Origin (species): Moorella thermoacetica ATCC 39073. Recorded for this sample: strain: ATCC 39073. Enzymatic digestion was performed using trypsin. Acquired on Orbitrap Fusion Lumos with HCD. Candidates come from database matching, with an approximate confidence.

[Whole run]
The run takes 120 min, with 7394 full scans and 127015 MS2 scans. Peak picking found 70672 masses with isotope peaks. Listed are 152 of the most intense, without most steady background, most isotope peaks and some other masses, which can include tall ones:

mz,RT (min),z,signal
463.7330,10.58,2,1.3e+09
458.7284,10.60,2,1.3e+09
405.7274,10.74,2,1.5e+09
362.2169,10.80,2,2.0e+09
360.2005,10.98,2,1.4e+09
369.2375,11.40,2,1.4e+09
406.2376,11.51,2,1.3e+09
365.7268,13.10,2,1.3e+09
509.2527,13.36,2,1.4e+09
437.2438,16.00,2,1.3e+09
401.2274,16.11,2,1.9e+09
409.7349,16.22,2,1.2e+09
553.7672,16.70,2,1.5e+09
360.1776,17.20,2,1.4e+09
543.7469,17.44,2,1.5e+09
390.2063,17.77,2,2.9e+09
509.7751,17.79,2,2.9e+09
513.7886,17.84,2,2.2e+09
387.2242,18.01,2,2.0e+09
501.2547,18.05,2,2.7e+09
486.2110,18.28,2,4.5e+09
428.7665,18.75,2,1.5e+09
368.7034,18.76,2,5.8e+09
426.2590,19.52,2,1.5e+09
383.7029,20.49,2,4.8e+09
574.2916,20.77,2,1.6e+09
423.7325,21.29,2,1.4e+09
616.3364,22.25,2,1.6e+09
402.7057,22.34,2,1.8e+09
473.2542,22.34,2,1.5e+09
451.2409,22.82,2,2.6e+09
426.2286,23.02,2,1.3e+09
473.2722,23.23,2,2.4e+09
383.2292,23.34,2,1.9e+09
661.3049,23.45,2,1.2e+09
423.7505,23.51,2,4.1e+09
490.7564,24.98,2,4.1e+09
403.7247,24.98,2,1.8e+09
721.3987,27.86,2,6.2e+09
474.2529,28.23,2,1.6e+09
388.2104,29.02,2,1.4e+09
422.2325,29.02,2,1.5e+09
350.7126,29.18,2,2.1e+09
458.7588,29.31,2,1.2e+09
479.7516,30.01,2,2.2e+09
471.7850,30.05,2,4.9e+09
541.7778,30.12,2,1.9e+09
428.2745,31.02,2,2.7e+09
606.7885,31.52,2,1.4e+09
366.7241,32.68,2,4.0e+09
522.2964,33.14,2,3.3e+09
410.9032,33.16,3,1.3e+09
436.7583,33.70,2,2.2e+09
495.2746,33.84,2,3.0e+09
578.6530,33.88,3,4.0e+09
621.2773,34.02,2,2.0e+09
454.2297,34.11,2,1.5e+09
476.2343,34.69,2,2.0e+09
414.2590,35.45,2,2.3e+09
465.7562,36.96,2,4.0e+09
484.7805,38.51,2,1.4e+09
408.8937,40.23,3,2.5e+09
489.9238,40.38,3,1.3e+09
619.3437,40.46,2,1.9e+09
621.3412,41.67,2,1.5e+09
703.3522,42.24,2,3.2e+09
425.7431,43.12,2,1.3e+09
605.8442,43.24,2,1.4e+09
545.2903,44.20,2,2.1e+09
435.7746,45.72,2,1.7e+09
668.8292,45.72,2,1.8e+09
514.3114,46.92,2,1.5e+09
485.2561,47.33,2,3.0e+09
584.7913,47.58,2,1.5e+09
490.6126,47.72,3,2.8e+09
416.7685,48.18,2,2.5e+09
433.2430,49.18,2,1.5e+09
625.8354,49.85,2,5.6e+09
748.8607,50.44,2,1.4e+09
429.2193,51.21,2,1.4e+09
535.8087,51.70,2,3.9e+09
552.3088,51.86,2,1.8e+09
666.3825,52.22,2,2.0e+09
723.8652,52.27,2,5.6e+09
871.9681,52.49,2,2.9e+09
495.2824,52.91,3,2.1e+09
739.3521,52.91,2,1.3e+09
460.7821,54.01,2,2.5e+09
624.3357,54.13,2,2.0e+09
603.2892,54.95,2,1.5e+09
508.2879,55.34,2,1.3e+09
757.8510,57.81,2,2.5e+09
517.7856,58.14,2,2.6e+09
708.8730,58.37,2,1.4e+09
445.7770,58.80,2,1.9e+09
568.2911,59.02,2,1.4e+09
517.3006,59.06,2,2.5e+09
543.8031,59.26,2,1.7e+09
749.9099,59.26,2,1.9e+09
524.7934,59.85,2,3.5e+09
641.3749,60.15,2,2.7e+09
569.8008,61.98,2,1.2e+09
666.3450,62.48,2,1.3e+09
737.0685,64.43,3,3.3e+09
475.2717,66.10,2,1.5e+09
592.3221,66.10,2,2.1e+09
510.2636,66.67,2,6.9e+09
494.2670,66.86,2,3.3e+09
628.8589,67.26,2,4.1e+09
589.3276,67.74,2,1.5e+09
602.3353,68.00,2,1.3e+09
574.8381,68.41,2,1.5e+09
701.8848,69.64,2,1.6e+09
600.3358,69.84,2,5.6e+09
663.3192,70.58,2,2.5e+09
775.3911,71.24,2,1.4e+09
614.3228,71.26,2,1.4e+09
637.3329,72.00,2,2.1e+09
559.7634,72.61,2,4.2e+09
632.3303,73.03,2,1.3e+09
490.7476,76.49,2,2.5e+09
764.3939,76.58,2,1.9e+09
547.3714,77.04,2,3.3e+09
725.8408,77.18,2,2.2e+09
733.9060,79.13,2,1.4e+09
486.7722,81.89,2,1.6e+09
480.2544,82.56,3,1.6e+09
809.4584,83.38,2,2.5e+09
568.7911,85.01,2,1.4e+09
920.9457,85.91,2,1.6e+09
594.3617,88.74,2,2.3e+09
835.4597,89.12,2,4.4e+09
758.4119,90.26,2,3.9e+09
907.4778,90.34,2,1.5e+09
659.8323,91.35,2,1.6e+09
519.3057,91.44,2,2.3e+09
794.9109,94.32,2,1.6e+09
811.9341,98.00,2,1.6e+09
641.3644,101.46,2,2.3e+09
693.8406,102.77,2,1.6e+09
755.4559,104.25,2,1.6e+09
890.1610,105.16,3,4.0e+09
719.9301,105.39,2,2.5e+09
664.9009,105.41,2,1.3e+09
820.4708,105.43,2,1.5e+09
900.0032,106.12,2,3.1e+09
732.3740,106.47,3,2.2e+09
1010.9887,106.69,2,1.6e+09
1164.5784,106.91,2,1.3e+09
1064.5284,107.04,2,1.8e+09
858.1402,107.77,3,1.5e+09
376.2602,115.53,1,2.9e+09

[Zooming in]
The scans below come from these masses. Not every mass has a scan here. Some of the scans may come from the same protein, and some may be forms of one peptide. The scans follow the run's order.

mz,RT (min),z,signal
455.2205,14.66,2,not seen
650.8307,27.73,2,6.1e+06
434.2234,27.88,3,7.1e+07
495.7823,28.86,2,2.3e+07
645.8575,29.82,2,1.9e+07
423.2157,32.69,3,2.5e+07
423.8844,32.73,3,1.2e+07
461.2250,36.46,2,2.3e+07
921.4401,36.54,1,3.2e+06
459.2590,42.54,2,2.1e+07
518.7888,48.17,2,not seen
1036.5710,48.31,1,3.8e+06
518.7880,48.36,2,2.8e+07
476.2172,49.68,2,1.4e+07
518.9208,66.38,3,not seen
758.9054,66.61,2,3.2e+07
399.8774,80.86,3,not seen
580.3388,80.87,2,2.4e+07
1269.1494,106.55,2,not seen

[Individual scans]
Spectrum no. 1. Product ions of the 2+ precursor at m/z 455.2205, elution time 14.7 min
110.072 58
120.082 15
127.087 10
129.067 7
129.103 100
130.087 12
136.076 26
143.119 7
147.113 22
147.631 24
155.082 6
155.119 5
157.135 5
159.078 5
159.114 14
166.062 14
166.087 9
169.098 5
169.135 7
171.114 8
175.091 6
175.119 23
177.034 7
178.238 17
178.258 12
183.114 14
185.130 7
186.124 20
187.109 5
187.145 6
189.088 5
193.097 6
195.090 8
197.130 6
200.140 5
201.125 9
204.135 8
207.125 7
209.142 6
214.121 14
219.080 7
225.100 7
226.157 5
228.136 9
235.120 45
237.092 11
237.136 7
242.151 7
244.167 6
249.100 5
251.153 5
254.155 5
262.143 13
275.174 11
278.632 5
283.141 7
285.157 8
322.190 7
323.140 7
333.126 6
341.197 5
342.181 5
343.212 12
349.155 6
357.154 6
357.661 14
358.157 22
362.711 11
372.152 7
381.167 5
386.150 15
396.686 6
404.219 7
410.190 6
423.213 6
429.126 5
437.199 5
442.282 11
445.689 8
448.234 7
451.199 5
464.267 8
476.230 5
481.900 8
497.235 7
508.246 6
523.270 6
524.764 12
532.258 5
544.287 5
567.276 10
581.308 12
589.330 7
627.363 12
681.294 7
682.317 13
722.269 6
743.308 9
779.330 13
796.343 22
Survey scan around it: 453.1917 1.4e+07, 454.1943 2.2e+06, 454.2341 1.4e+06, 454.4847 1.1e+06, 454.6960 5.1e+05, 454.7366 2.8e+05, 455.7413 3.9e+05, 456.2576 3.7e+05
Interpretation: INDYEAGK, probability 99%
Peak identities:
* 129.103 = y(1)-H2O
* 130.087 = y(1)-NH3
* 136.076 = immonium Y
* 147.113 = y(1)
* 186.124 = y(2)-H2O
* 187.109 = y(2)-NH3
* 200.140 = a(2)
* 204.135 = y(2)
* 228.136 = b(2)
* 275.174 = y(3)
* 404.219 = y(4)
* 567.276 = y(5)
* 682.317 = y(6)
* 779.330 = y(7)-NH3
* 796.343 = y(7)

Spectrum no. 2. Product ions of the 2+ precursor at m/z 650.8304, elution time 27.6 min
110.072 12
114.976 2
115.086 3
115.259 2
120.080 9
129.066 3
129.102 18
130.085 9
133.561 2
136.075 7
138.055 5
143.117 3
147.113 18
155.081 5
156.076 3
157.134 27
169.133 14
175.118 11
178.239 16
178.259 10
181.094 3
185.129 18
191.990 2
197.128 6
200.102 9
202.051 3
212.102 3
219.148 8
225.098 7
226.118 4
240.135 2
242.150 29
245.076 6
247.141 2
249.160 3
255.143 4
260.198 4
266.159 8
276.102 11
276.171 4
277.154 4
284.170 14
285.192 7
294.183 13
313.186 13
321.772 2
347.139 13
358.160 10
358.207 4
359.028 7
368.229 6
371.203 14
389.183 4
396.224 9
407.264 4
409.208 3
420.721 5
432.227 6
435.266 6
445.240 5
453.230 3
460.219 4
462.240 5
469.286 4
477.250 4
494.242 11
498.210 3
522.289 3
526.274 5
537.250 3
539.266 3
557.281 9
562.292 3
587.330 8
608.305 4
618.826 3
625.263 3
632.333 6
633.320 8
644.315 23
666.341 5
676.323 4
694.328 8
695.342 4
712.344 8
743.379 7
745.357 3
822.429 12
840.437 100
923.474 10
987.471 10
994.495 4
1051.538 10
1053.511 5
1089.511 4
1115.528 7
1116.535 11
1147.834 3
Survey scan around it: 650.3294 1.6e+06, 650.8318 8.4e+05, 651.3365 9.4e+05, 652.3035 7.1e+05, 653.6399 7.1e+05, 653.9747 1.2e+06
Interpretation: AIEELHYSPNK, probability 90%
Peak identities:
* 110.072 = immonium H
* 129.102 = y(1)-H2O
* 130.085 = y(1)-NH3
* 136.075 = immonium Y
* 147.113 = y(1)
* 157.134 = a(2)
* 185.129 = b(2)
* 358.207 = y(3)
* 420.721 = y(7)-H2O^2
* 445.240 = y(4)
* 494.242 = y(8)^2
* 608.305 = y(5)
* 745.357 = y(6)
* 840.437 = y(7)-H2O
* 1116.535 = y(9)
Probably mixed in: LAGAM(ox)PVSWSHK, 2+, precursor 650.33. Ions: b(3) 242.150, y(2) 284.170, b(4) 313.186, y(3) 371.203, b(5) 460.219, y(4) 557.281, y(5) 644.315, b(8) 743.379, y(8) 987.471, y(10) 1115.528

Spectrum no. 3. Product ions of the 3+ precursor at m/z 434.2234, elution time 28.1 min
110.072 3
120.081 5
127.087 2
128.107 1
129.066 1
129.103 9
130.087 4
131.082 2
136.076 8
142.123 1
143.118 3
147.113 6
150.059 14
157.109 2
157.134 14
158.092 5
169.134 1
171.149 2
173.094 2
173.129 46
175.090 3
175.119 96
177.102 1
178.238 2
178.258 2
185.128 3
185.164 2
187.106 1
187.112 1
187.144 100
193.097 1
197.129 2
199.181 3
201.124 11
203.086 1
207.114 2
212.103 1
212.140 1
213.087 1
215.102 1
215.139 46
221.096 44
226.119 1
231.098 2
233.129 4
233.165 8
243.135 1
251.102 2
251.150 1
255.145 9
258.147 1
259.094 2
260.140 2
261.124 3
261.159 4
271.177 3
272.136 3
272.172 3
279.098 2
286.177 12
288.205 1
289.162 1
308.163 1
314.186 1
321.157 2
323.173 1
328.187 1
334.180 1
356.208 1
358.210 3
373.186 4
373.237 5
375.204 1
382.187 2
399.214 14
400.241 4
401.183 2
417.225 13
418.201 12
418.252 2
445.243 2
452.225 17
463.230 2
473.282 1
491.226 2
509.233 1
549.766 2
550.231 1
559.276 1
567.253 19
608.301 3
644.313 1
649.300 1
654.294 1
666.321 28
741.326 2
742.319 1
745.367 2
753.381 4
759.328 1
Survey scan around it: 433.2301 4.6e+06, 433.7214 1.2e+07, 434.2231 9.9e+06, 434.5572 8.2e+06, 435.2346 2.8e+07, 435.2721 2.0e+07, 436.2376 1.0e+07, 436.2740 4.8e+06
Same neutral mass as scan 2, at another charge. Recurring here: that scan's b(2), y(1), y(3), y(4), y(5) and y(6).
Interpretation: AIEELHYSPNK, probability 90%
Peak identities:
* 110.072 = immonium H
* 129.103 = y(1)-H2O
* 130.087 = y(1)-NH3
* 131.082 = y(2)^2
* 136.076 = immonium Y
* 147.113 = y(1)
* 157.134 = a(2)
* 185.128 = b(2)
* 261.159 = y(2)
* 286.177 = a(3)
* 358.210 = y(3)
* 373.186 = y(6)^2
* 445.243 = y(4)
* 463.230 = b(8)-H2O^2
* 549.766 = y(9)-H2O^2
* 608.301 = y(5)
* 745.367 = y(6)

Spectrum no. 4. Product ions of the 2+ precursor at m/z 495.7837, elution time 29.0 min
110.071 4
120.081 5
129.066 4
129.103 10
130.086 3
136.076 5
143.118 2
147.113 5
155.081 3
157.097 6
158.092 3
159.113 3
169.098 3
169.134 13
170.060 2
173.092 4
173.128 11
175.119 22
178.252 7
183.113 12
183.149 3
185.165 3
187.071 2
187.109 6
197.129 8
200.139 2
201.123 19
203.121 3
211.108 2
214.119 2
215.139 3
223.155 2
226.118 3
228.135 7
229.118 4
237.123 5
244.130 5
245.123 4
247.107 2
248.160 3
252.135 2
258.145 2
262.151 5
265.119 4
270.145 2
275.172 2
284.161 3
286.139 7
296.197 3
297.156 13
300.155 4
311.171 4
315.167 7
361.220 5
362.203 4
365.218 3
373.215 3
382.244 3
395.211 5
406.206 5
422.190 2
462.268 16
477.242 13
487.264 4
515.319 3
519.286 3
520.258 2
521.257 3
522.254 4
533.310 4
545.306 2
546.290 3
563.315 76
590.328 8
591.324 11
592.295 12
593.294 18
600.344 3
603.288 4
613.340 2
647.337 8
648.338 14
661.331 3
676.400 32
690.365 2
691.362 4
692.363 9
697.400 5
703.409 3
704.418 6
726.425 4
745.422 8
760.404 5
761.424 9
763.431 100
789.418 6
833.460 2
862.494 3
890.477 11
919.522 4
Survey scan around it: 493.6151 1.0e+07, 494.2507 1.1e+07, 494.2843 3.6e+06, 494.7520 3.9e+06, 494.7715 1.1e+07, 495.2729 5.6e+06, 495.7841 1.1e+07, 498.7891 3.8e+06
Interpretation: AGVSITTVSR, probability 99%
Peak identities:
* 129.066 = b(2)
* 158.092 = y(1)-NH3
* 159.113 = VS-CO internal
* 169.098 = VS-H2O internal
* 173.128 = SI-CO internal
* 175.119 = y(1)
* 183.113 = SI-H2O internal
* 187.109 = VS internal
* 197.129 = IT-H2O internal
* 200.139 = a(3)
* 201.123 = SI internal
* 215.139 = IT internal
* 226.118 = GVS-H2O internal
* 228.135 = b(3)
* 244.130 = GVS internal
* 245.123 = y(2)-NH3
* 262.151 = y(2)
* 297.156 = b(4)-H2O
* 315.167 = b(4)
* 361.220 = y(3)
* 373.215 = y(7)-H2O^2
* 462.268 = y(4)
* 545.306 = y(5)-H2O
* 546.290 = y(5)-NH3
* 563.315 = y(5)
* 676.400 = y(6)
* 745.422 = y(7)-H2O
* 763.431 = y(7)
* 862.494 = y(8)
* 919.522 = y(9)
Probably mixed in: VGELLAGSSR, 2+, precursor 494.77. Ions: b(2) 157.097, b(3) 286.139, y(4) 406.206, y(5) 477.242, y(6) 590.328, y(7) 703.409

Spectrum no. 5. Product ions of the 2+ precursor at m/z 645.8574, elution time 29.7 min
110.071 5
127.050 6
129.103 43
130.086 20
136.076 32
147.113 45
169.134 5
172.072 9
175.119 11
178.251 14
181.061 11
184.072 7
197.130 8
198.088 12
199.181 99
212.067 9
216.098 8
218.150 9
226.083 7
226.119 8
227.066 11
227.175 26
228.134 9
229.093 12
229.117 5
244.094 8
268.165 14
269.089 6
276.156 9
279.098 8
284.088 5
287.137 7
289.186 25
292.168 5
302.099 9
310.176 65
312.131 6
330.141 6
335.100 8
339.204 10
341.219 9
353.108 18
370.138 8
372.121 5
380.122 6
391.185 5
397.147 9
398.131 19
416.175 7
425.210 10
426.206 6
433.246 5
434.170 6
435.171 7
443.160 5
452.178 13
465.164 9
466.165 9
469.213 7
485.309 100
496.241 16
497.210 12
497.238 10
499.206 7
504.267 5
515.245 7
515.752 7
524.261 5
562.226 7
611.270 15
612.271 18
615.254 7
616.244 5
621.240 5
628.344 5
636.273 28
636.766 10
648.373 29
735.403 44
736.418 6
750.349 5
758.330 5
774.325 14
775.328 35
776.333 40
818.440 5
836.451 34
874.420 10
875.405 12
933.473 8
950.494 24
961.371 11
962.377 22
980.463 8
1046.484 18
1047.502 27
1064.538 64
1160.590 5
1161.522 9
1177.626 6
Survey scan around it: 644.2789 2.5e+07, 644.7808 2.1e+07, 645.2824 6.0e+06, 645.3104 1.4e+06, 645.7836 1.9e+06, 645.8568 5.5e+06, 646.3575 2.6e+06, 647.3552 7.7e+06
Interpretation: IINNTSYPVAAK, probability 99%
Peak identities:
* 129.103 = y(1)-H2O
* 130.086 = y(1)-NH3
* 136.076 = immonium Y
* 147.113 = y(1)
* 169.134 = PV-CO internal
* 197.130 = PV internal
* 198.088 = NT-H2O internal
* 199.181 = a(2)
* 216.098 = NT internal
* 218.150 = y(2)
* 227.175 = b(2)
* 228.134 = IN internal
* 229.093 = NN internal
* 268.165 = PVA internal
* 289.186 = y(3)
* 312.131 = NNT-H2O internal
* 330.141 = NNT internal
* 339.204 = PVAA internal
* 341.219 = b(3)
* 485.309 = y(5)
* 524.261 = y(10)-NH3^2
* 648.373 = y(6)
* 735.403 = y(7)
* 818.440 = y(8)-H2O
* 836.451 = y(8)
* 933.473 = y(9)-NH3
* 950.494 = y(9)
* 1047.502 = y(10)-NH3
* 1064.538 = y(10)
* 1160.590 = y(11)-NH3
* 1177.626 = y(11)

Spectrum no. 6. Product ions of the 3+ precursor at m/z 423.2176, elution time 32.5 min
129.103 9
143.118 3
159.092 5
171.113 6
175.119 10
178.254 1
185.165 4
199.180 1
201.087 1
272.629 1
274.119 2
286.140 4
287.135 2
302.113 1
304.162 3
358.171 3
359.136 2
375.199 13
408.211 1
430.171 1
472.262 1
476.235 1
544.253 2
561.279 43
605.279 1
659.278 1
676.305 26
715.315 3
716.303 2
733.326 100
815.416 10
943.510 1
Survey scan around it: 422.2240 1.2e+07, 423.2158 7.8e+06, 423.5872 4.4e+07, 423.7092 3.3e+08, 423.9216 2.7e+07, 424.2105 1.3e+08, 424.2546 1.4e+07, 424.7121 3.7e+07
Interpretation: not identified

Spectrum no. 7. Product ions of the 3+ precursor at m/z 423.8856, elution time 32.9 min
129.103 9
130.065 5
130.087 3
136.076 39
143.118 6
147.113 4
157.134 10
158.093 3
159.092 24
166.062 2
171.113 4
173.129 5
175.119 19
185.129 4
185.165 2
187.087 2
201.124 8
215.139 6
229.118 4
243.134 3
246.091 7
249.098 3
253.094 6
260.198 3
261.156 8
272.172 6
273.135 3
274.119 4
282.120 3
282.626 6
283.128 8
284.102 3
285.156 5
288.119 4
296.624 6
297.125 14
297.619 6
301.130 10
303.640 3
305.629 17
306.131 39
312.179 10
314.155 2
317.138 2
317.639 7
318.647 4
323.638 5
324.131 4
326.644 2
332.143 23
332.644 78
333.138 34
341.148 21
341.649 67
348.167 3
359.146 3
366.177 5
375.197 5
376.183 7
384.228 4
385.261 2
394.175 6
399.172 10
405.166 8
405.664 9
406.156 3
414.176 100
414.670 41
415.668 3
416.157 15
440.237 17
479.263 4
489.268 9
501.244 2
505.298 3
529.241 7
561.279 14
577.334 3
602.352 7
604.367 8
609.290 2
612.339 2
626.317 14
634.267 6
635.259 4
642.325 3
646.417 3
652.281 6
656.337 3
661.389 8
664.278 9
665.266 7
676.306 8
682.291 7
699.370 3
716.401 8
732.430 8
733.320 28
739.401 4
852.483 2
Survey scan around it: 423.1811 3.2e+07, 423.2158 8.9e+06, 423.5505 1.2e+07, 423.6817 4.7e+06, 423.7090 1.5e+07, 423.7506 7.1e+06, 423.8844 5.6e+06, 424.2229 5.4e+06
Interpretation: YHDLLWQHR via the M+2 peak, probability 95%
Peak identities:
* 136.076 = immonium Y
* 158.093 = y(1)-NH3
* 159.092 = immonium W
* 175.119 = y(1)
* 273.135 = a(2)
* 301.130 = b(2)
* 312.179 = y(2)
* 416.157 = b(3)
* 440.237 = y(3)
* 501.244 = a(4)
* 529.241 = b(4)
* 609.290 = y(4)-NH3
* 626.317 = y(4)
* 642.325 = b(5)
* 739.401 = y(5)
* 852.483 = y(6)

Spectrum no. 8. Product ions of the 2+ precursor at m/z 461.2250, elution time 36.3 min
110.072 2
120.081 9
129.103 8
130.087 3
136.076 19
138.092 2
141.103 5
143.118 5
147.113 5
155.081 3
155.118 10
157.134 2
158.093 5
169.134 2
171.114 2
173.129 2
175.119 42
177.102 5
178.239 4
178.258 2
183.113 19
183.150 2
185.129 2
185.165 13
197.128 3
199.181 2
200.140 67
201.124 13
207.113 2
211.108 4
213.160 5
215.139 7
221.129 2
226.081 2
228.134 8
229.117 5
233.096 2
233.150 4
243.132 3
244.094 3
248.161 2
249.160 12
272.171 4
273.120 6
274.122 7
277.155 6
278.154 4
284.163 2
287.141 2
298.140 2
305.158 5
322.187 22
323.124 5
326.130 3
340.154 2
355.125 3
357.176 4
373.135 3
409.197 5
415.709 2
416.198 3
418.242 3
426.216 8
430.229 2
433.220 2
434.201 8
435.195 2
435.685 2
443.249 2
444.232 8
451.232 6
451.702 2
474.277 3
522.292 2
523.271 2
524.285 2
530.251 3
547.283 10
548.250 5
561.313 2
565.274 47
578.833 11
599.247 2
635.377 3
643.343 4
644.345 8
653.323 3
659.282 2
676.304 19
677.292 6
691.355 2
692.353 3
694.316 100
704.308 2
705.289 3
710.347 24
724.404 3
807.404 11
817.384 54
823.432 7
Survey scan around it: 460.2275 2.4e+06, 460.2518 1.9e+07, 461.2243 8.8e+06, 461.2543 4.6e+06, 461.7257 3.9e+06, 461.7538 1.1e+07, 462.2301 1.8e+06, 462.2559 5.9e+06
Interpretation: NLENEFR, probability 99%
Peak identities:
* 120.081 = immonium F
* 158.093 = y(1)-NH3
* 175.119 = y(1)
* 200.140 = a(2)
* 211.108 = b(2)-NH3
* 226.081 = EN-H2O internal
* 228.134 = b(2)
* 244.094 = EN internal
* 305.158 = y(2)-NH3
* 322.187 = y(2)
* 340.154 = b(3)-NH3
* 355.125 = ENE-H2O internal
* 357.176 = b(3)
* 373.135 = ENE internal
* 433.220 = y(3)-H2O
* 434.201 = y(3)-NH3
* 451.232 = y(3)
* 548.250 = y(4)-NH3
* 565.274 = y(4)
* 676.304 = y(5)-H2O
* 677.292 = y(5)-NH3
* 694.316 = y(5)
* 807.404 = y(6)

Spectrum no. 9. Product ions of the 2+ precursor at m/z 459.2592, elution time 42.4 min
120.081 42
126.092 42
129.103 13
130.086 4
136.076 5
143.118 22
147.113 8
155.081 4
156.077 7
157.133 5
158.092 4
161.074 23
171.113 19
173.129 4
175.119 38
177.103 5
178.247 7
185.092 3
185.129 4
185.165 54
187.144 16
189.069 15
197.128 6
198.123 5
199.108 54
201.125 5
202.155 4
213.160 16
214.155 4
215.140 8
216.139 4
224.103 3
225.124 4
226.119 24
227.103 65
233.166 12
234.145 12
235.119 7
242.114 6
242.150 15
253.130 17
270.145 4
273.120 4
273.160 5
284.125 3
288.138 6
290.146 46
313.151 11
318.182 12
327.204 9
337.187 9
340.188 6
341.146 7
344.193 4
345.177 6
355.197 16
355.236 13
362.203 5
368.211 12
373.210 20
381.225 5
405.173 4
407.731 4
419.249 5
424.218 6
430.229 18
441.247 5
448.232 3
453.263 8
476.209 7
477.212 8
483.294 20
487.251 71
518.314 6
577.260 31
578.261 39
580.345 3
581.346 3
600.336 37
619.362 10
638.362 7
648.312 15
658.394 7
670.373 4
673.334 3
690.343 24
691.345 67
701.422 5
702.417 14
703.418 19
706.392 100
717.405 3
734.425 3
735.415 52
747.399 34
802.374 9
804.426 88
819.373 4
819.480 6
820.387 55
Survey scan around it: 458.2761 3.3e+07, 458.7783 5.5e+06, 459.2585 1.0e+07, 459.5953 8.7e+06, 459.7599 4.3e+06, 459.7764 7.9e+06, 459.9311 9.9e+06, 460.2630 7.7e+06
Interpretation: IGFIGGPEK, probability 99%
Peak identities:
* 120.081 = immonium F
* 129.103 = y(1)-H2O
* 130.086 = y(1)-NH3
* 143.118 = a(2)
* 147.113 = y(1)
* 171.113 = b(2)
* 284.125 = GPE internal
* 318.182 = b(3)
* 341.146 = GGPE internal
* 355.197 = y(3)-H2O
* 373.210 = y(3)
* 430.229 = y(4)
* 487.251 = y(5)
* 600.336 = y(6)
* 747.399 = y(7)
* 804.426 = y(8)

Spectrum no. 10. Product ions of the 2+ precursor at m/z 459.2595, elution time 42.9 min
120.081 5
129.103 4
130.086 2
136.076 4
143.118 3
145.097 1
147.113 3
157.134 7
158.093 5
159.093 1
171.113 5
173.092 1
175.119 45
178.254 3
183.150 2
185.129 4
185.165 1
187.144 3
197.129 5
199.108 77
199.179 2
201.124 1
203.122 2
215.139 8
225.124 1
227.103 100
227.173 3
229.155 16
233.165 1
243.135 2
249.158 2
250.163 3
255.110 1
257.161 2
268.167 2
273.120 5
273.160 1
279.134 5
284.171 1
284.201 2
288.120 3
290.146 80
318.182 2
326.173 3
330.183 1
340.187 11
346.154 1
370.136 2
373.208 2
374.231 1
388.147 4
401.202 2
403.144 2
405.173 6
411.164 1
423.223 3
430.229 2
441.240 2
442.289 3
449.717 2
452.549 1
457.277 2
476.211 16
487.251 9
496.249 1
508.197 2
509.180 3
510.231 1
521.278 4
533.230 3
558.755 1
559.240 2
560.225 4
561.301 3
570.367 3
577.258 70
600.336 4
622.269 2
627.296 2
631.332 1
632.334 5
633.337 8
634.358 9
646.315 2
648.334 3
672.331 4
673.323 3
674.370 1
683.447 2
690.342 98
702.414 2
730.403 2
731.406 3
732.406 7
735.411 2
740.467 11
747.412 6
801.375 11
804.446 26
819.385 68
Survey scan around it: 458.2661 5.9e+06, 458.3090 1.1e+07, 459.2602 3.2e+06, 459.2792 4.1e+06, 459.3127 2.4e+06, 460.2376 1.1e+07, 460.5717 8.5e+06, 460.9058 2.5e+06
Same precursor as scan 9 and at about the same time. Shared peaks include scan 9's b(2), b(3), y(1), y(3), y(4), y(5), y(6) and y(7).
Interpretation: IGFIGGPEK, probability 90%
Peak identities:
* 120.081 = immonium F
* 129.103 = y(1)-H2O
* 130.086 = y(1)-NH3
* 143.118 = a(2)
* 147.113 = y(1)
* 171.113 = b(2)
* 318.182 = b(3)
* 373.208 = y(3)
* 430.229 = y(4)
* 487.251 = y(5)
* 600.336 = y(6)
* 747.412 = y(7)

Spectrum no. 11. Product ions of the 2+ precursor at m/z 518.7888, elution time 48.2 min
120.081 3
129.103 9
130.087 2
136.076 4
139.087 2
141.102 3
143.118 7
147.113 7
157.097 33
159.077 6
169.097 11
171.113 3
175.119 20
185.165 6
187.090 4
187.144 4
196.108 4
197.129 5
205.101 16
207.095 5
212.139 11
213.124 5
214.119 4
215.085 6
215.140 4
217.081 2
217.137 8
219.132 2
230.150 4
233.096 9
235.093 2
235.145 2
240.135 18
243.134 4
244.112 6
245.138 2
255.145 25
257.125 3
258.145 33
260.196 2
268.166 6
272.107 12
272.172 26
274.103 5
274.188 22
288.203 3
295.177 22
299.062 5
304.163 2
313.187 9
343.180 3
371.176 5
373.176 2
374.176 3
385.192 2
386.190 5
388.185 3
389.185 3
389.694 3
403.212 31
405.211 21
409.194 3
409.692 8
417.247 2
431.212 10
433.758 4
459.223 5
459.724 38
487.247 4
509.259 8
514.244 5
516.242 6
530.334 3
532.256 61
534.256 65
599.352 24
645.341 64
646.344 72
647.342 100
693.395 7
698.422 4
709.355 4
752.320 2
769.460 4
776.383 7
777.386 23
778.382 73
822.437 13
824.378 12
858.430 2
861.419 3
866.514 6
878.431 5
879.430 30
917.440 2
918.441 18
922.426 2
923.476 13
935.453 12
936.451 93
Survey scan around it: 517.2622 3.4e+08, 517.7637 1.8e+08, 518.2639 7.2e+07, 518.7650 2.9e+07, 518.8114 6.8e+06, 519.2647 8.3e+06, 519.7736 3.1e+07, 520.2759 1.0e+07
Interpretation: ITEYLIER, probability 90%
Peak identities:
* 136.076 = immonium Y
* 175.119 = y(1)
* 187.144 = a(2)
* 197.129 = b(2)-H2O
* 215.140 = b(2)
* 304.163 = y(2)
* 403.212 = y(6)-NH3^2
* 417.247 = y(3)
* 530.334 = y(4)
* 693.395 = y(5)
* 822.437 = y(6)
* 923.476 = y(7)
Probably mixed in: VGTMIEMPR, 2+, precursor 517.26. Ions: b(2) 157.097, b(3) 258.145, y(2) 272.172, b(4) 389.185, y(4) 532.256, y(5) 645.341, y(6) 776.383

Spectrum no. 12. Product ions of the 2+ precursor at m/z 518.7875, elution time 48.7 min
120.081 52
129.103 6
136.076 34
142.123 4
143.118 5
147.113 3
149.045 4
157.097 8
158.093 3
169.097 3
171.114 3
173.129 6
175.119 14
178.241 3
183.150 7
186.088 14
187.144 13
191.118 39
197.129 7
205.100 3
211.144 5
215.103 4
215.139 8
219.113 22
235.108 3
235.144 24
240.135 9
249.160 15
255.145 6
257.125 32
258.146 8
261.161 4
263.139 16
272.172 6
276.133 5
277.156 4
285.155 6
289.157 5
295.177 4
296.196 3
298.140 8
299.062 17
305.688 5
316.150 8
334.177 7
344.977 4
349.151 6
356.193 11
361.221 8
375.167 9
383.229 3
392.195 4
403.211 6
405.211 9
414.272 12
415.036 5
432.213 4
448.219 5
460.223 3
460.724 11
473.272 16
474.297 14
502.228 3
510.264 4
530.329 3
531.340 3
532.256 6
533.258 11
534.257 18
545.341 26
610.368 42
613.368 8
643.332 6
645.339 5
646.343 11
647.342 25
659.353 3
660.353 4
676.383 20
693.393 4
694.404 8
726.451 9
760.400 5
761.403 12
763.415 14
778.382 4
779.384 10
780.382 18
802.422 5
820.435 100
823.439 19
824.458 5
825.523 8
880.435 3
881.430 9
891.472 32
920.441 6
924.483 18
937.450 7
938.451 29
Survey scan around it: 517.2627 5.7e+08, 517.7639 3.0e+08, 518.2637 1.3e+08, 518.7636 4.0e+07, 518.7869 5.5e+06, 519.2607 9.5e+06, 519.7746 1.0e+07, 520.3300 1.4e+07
Same precursor as scan 11 and at about the same time. Shared peaks include that scan's b(2), y(1), y(4) and y(5).
Interpretation: ITEYLIER, probability 90%
Peak identities:
* 136.076 = immonium Y
* 158.093 = y(1)-NH3
* 175.119 = y(1)
* 187.144 = a(2)
* 197.129 = b(2)-H2O
* 215.139 = b(2)
* 403.211 = y(6)-NH3^2
* 510.264 = parent-NH3^2
* 530.329 = y(4)
* 693.393 = y(5)
Probably mixed in: FAGSMAISVR, 2+, precursor 519.77. Ions: b(2) 219.113, b(3) 276.133, y(3) 361.221, y(5) 545.341, y(6) 676.383, y(7) 763.415, y(8) 820.435, y(9) 891.472

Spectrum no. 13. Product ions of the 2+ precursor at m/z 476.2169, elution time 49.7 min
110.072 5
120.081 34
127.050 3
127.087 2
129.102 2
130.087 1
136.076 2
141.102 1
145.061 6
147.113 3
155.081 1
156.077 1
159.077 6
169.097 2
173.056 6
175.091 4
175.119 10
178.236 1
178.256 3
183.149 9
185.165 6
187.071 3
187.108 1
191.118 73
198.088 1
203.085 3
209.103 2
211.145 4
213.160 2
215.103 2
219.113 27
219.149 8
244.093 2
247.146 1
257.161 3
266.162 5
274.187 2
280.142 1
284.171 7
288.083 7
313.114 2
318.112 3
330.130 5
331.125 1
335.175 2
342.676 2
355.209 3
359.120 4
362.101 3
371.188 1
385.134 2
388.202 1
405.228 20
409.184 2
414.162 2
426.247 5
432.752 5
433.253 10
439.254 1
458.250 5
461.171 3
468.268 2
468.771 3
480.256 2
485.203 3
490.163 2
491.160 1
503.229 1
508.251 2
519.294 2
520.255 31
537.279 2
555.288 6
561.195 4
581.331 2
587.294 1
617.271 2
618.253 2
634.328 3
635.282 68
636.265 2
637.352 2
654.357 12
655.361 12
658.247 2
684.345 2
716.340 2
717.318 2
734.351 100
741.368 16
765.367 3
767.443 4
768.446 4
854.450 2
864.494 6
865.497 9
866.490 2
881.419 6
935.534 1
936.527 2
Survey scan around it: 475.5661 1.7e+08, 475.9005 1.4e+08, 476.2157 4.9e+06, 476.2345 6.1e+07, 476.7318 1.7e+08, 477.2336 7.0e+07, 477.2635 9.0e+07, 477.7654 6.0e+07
Interpretation: DAMDAIGMK, probability 90%
Peak identities:
* 129.102 = y(1)-H2O
* 130.087 = y(1)-NH3
* 147.113 = y(1)
* 159.077 = a(2)
* 187.071 = b(2)
* 318.112 = b(3)
* 335.175 = y(3)
* 519.294 = y(5)
* 617.271 = b(6)
* 634.328 = y(6)
* 765.367 = y(7)
Probably mixed in: AFVDDMVR, 2+, precursor 476.73. Ions: y(1) 175.119, b(2) 219.113, y(2) 274.187, y(3) 405.228, y(4) 520.255, y(5) 635.282, y(6) 734.351, y(7) 881.419

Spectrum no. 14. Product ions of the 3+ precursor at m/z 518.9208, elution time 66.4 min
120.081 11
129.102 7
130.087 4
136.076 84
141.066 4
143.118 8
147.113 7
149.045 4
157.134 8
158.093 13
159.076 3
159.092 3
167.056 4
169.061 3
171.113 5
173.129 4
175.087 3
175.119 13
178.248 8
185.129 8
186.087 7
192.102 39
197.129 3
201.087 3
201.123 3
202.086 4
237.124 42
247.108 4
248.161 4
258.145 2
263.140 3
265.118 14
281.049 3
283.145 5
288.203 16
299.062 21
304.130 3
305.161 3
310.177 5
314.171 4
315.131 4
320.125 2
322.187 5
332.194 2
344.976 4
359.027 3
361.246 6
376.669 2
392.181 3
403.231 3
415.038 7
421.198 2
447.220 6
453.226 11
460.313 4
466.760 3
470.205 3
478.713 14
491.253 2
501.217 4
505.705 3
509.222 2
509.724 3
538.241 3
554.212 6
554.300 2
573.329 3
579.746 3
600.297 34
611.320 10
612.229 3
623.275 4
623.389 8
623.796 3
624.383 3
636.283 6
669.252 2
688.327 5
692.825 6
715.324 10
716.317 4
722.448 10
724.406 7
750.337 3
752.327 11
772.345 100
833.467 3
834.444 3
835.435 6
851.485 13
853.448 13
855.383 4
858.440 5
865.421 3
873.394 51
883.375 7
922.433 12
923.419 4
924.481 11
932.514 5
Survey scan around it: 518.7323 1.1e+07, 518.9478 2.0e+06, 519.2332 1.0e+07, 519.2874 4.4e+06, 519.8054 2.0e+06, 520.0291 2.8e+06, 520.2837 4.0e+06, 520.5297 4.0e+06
Interpretation: no confident match

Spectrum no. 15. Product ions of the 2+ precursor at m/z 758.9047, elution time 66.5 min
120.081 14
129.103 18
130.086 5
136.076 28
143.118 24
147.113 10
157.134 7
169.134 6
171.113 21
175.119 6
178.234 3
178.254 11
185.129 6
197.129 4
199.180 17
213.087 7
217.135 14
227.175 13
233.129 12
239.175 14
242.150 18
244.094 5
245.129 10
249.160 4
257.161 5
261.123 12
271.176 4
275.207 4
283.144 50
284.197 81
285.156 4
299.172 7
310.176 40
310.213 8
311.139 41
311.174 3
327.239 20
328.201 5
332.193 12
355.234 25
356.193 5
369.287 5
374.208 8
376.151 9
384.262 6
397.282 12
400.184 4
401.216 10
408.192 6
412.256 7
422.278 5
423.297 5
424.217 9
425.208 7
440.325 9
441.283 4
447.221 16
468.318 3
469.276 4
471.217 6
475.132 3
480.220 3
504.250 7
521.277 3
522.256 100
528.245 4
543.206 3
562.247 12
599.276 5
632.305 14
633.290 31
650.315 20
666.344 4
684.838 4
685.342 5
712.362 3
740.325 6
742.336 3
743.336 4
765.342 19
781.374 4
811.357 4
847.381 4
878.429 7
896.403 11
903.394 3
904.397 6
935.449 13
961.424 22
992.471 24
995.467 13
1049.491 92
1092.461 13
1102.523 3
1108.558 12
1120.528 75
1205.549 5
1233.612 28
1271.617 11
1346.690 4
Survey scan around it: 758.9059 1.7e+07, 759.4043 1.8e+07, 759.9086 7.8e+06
Interpretation: GIILAGGGLDQPDYK, probability 99%
Peak identities:
* 129.103 = y(1)-H2O
* 130.086 = y(1)-NH3
* 136.076 = immonium Y
* 143.118 = a(2)
* 147.113 = y(1)
* 157.134 = LA-CO internal
* 171.113 = b(2)
* 185.129 = LA internal
* 199.180 = II-CO internal
* 213.087 = PD internal
* 227.175 = II internal
* 242.150 = LAG internal
* 244.094 = DQ internal
* 284.197 = b(3)
* 285.156 = GGGL internal
* 299.172 = LAGG internal
* 310.176 = y(2)
* 355.234 = ILAG internal
* 369.287 = a(4)
* 376.151 = PDY internal
* 397.282 = b(4)
* 425.208 = y(3)
* 440.325 = a(5)
* 468.318 = b(5)
* 504.250 = y(4)-H2O
* 522.256 = y(4)
* 632.305 = y(5)-H2O
* 633.290 = y(5)-NH3
* 650.315 = y(5)
* 765.342 = y(6)
* 878.429 = y(7)
* 935.449 = y(8)
* 992.471 = y(9)
* 1049.491 = y(10)
* 1102.523 = y(11)-H2O
* 1120.528 = y(11)
* 1233.612 = y(12)
* 1346.690 = y(13)

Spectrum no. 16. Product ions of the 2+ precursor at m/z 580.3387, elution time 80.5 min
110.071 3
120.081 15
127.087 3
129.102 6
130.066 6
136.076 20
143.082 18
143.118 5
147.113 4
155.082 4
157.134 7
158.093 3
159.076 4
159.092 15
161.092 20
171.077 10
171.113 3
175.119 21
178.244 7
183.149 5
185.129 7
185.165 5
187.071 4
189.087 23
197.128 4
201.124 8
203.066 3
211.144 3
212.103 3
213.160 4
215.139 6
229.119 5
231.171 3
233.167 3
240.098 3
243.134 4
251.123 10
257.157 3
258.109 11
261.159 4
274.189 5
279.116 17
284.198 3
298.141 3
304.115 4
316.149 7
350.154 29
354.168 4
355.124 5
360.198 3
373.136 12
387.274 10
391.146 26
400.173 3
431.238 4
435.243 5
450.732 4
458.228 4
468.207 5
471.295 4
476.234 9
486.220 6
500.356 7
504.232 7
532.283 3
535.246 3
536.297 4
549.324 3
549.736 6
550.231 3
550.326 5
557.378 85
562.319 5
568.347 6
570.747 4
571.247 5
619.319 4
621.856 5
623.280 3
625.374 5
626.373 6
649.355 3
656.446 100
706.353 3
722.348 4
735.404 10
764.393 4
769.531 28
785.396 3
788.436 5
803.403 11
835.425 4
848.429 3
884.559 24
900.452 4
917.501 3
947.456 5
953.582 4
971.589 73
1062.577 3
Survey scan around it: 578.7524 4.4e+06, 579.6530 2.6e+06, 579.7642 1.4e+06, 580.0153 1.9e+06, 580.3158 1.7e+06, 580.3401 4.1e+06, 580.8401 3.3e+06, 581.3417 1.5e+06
Interpretation: STSDIVGLIVR, probability 99%
Peak identities:
* 143.118 = GL-CO internal
* 158.093 = y(1)-NH3
* 161.092 = a(2)
* 171.077 = b(2)-H2O
* 171.113 = GL internal
* 175.119 = y(1)
* 185.165 = IV-CO internal
* 189.087 = b(2)
* 201.124 = DI-CO internal
* 203.066 = SD internal
* 213.160 = IV internal
* 229.119 = DI internal
* 258.109 = b(3)-H2O
* 274.189 = y(2)
* 284.198 = GLI internal
* 298.141 = SDI-H2O internal
* 304.115 = TSD internal
* 316.149 = SDI internal
* 373.136 = b(4)-H2O
* 387.274 = y(3)
* 391.146 = b(4)
* 476.234 = a(5)
* 486.220 = b(5)-H2O
* 500.356 = y(4)
* 504.232 = b(5)
* 557.378 = y(5)
* 656.446 = y(6)
* 769.531 = y(7)
* 884.559 = y(8)
* 953.582 = y(9)-H2O
* 971.589 = y(9)
Probably mixed in: GEALDHVLLYGPPGLGK, 3+, precursor 579.32. Ions: y(1) 147.113, b(2) 187.071, y(5) 471.295, y(6) 568.347, b(6) 623.280, b(7) 722.348, y(8) 788.436

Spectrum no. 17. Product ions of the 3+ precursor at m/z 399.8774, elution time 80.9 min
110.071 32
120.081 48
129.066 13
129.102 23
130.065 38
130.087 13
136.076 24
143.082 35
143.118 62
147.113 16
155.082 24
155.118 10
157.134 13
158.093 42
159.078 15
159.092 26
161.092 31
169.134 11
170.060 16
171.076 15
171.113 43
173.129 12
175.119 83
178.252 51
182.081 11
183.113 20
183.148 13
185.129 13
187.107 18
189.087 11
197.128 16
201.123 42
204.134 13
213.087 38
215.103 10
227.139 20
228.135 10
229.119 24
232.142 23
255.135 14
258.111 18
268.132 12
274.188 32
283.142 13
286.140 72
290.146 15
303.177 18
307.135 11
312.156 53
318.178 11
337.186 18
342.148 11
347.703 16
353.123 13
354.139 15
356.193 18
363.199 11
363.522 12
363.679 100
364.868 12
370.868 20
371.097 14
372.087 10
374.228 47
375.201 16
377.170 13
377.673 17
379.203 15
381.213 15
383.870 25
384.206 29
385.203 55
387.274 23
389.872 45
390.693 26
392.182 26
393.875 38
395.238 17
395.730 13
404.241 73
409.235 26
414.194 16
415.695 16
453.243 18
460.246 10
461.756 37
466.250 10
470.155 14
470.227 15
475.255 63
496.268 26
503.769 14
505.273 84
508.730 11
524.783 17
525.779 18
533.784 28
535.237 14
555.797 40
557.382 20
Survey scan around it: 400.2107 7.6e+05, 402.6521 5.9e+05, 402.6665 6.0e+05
Interpretation: none found

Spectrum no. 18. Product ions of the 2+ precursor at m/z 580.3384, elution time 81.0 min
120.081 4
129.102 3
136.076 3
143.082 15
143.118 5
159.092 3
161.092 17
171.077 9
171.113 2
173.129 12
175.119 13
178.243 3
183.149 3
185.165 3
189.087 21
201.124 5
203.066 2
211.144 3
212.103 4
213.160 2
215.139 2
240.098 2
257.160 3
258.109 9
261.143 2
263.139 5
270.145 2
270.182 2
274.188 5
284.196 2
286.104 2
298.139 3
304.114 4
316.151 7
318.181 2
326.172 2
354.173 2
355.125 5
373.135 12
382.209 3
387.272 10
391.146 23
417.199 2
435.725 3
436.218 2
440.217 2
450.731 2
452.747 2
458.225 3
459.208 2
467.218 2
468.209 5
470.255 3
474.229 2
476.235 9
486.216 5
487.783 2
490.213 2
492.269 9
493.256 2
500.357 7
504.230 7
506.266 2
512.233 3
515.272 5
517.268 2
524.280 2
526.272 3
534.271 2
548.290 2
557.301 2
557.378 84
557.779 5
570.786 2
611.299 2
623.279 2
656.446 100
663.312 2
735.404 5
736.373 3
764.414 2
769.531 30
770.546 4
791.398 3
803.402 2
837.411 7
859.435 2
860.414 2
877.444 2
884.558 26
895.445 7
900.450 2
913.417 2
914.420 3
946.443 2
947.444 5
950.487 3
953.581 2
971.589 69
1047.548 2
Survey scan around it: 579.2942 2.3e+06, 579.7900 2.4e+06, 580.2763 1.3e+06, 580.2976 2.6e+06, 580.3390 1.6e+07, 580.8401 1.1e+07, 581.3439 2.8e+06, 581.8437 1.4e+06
The same precursor as scan 16. The peaks in common include scan 16's y(2), y(3), y(4), y(5), y(6), y(7), y(8) and y(9).
Interpretation: STSDIVGLIVR, probability 99%
Peak identities:
* 143.118 = GL-CO internal
* 161.092 = a(2)
* 171.077 = b(2)-H2O
* 171.113 = GL internal
* 175.119 = y(1)
* 185.165 = IV-CO internal
* 189.087 = b(2)
* 203.066 = SD internal
* 213.160 = IV internal
* 257.160 = y(2)-NH3
* 258.109 = b(3)-H2O
* 270.182 = IVG internal
* 274.188 = y(2)
* 284.196 = GLI internal
* 286.104 = TSD-H2O internal
* 298.139 = SDI-H2O internal
* 304.114 = TSD internal
* 316.151 = SDI internal
* 373.135 = b(4)-H2O
* 387.272 = y(3)
* 391.146 = b(4)
* 417.199 = TSDI internal
* 476.235 = a(5)
* 486.216 = b(5)-H2O
* 500.357 = y(4)
* 504.230 = b(5)
* 557.378 = y(5)
* 656.446 = y(6)
* 769.531 = y(7)
* 884.558 = y(8)
* 953.581 = y(9)-H2O
* 971.589 = y(9)

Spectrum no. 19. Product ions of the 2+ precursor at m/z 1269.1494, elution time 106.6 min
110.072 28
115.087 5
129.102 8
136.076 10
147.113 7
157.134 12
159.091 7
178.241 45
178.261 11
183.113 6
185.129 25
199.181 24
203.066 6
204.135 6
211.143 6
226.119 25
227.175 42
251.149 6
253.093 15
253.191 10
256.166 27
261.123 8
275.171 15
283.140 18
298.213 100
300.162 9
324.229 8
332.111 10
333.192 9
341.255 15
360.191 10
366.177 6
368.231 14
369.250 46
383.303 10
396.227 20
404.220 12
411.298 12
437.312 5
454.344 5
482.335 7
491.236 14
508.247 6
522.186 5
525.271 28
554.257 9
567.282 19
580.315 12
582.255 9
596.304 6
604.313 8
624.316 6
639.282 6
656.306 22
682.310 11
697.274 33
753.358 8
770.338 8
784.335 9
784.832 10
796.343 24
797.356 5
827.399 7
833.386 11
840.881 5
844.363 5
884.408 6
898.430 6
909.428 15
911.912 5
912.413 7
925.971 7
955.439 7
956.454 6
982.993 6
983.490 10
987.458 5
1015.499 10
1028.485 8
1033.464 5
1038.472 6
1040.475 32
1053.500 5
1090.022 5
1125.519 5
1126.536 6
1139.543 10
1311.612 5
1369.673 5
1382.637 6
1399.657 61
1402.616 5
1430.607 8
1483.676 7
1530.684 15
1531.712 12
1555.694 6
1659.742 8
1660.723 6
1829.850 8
Interpretation: IIALAPQGLEMPYVMINDYEAGK via the M+1 peak, probability 98%
Peak identities:
* 129.102 = y(1)-H2O
* 136.076 = immonium Y
* 147.113 = y(1)
* 199.181 = a(2)
* 204.135 = y(2)
* 227.175 = b(2)
* 256.166 = ALA internal
* 275.171 = y(3)
* 283.140 = PQG internal
* 298.213 = b(3)
* 360.191 = PYV internal
* 369.250 = IALA internal
* 383.303 = a(4)
* 396.227 = PQGL internal
* 411.298 = b(4)
* 482.335 = b(5)
* 491.236 = MPYV internal
* 522.186 = NDYE internal
* 525.271 = PQGLE internal
* 567.282 = y(5)
* 656.306 = PQGLEM internal
* 682.310 = y(6)
* 796.343 = y(7)
* 909.428 = y(8)
* 1040.475 = y(9)
* 1139.543 = y(10)
* 1382.637 = y(12)-NH3
* 1399.657 = y(12)
* 1659.742 = y(14)
* 1829.850 = y(16)

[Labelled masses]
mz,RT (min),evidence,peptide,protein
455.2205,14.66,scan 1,INDYEAGK,"Transcriptional regulator, LacI family (Q2RKT1)"
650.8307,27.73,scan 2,AIEELHYSPNK,"Transcriptional regulator, LacI family (Q2RKT1)"
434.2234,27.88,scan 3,AIEELHYSPNK,"Transcriptional regulator, LacI family (Q2RKT1)"
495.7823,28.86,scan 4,AGVSITTVSR,"Transcriptional regulator, LacI family (Q2RKT1)"
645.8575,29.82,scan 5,IINNTSYPVAAK,"Transcriptional regulator, LacI family (Q2RKT1)"
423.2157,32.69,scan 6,unassigned,-
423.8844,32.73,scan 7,YHDLLWQHR via the M+2 peak,"Transcriptional regulator, LacI family (Q2RKT1)"
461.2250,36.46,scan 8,NLENEFR,"Transcriptional regulator, LacI family (Q2RKT1)"
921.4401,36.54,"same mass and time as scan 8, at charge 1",NLENEFR,"Transcriptional regulator, LacI family (Q2RKT1)"
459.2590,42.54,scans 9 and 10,IGFIGGPEK,"Transcriptional regulator, LacI family (Q2RKT1)"
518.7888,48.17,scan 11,ITEYLIER,"Transcriptional regulator, LacI family (Q2RKT1)"
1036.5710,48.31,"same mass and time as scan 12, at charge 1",ITEYLIER,"Transcriptional regulator, LacI family (Q2RKT1)"
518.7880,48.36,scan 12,ITEYLIER,"Transcriptional regulator, LacI family (Q2RKT1)"
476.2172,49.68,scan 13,DAMDAIGMK,"Transcriptional regulator, LacI family (Q2RKT1)"
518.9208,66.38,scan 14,unassigned,-
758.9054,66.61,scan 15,GIILAGGGLDQPDYK,"Transcriptional regulator, LacI family (Q2RKT1)"
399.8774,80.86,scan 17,unassigned,-
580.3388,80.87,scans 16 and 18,STSDIVGLIVR,"Transcriptional regulator, LacI family (Q2RKT1)"
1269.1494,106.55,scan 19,IIALAPQGLEMPYVMINDYEAGK via the M+1 peak,"Transcriptional regulator, LacI family (Q2RKT1)"

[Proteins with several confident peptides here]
- Scans 1, 2, 3, 4, 5, 7, 8, 9, 10, 11, 12, 13, 15, 16, 18 and 19: 12 peptides of Transcriptional regulator, LacI family (Moth_0629, Q2RKT1). These scans cover residues 13-34, 42-52, 60-70, 103-118, 121-135, 152-174, 176-183, 188-196 and 209-217 of its 339 residues.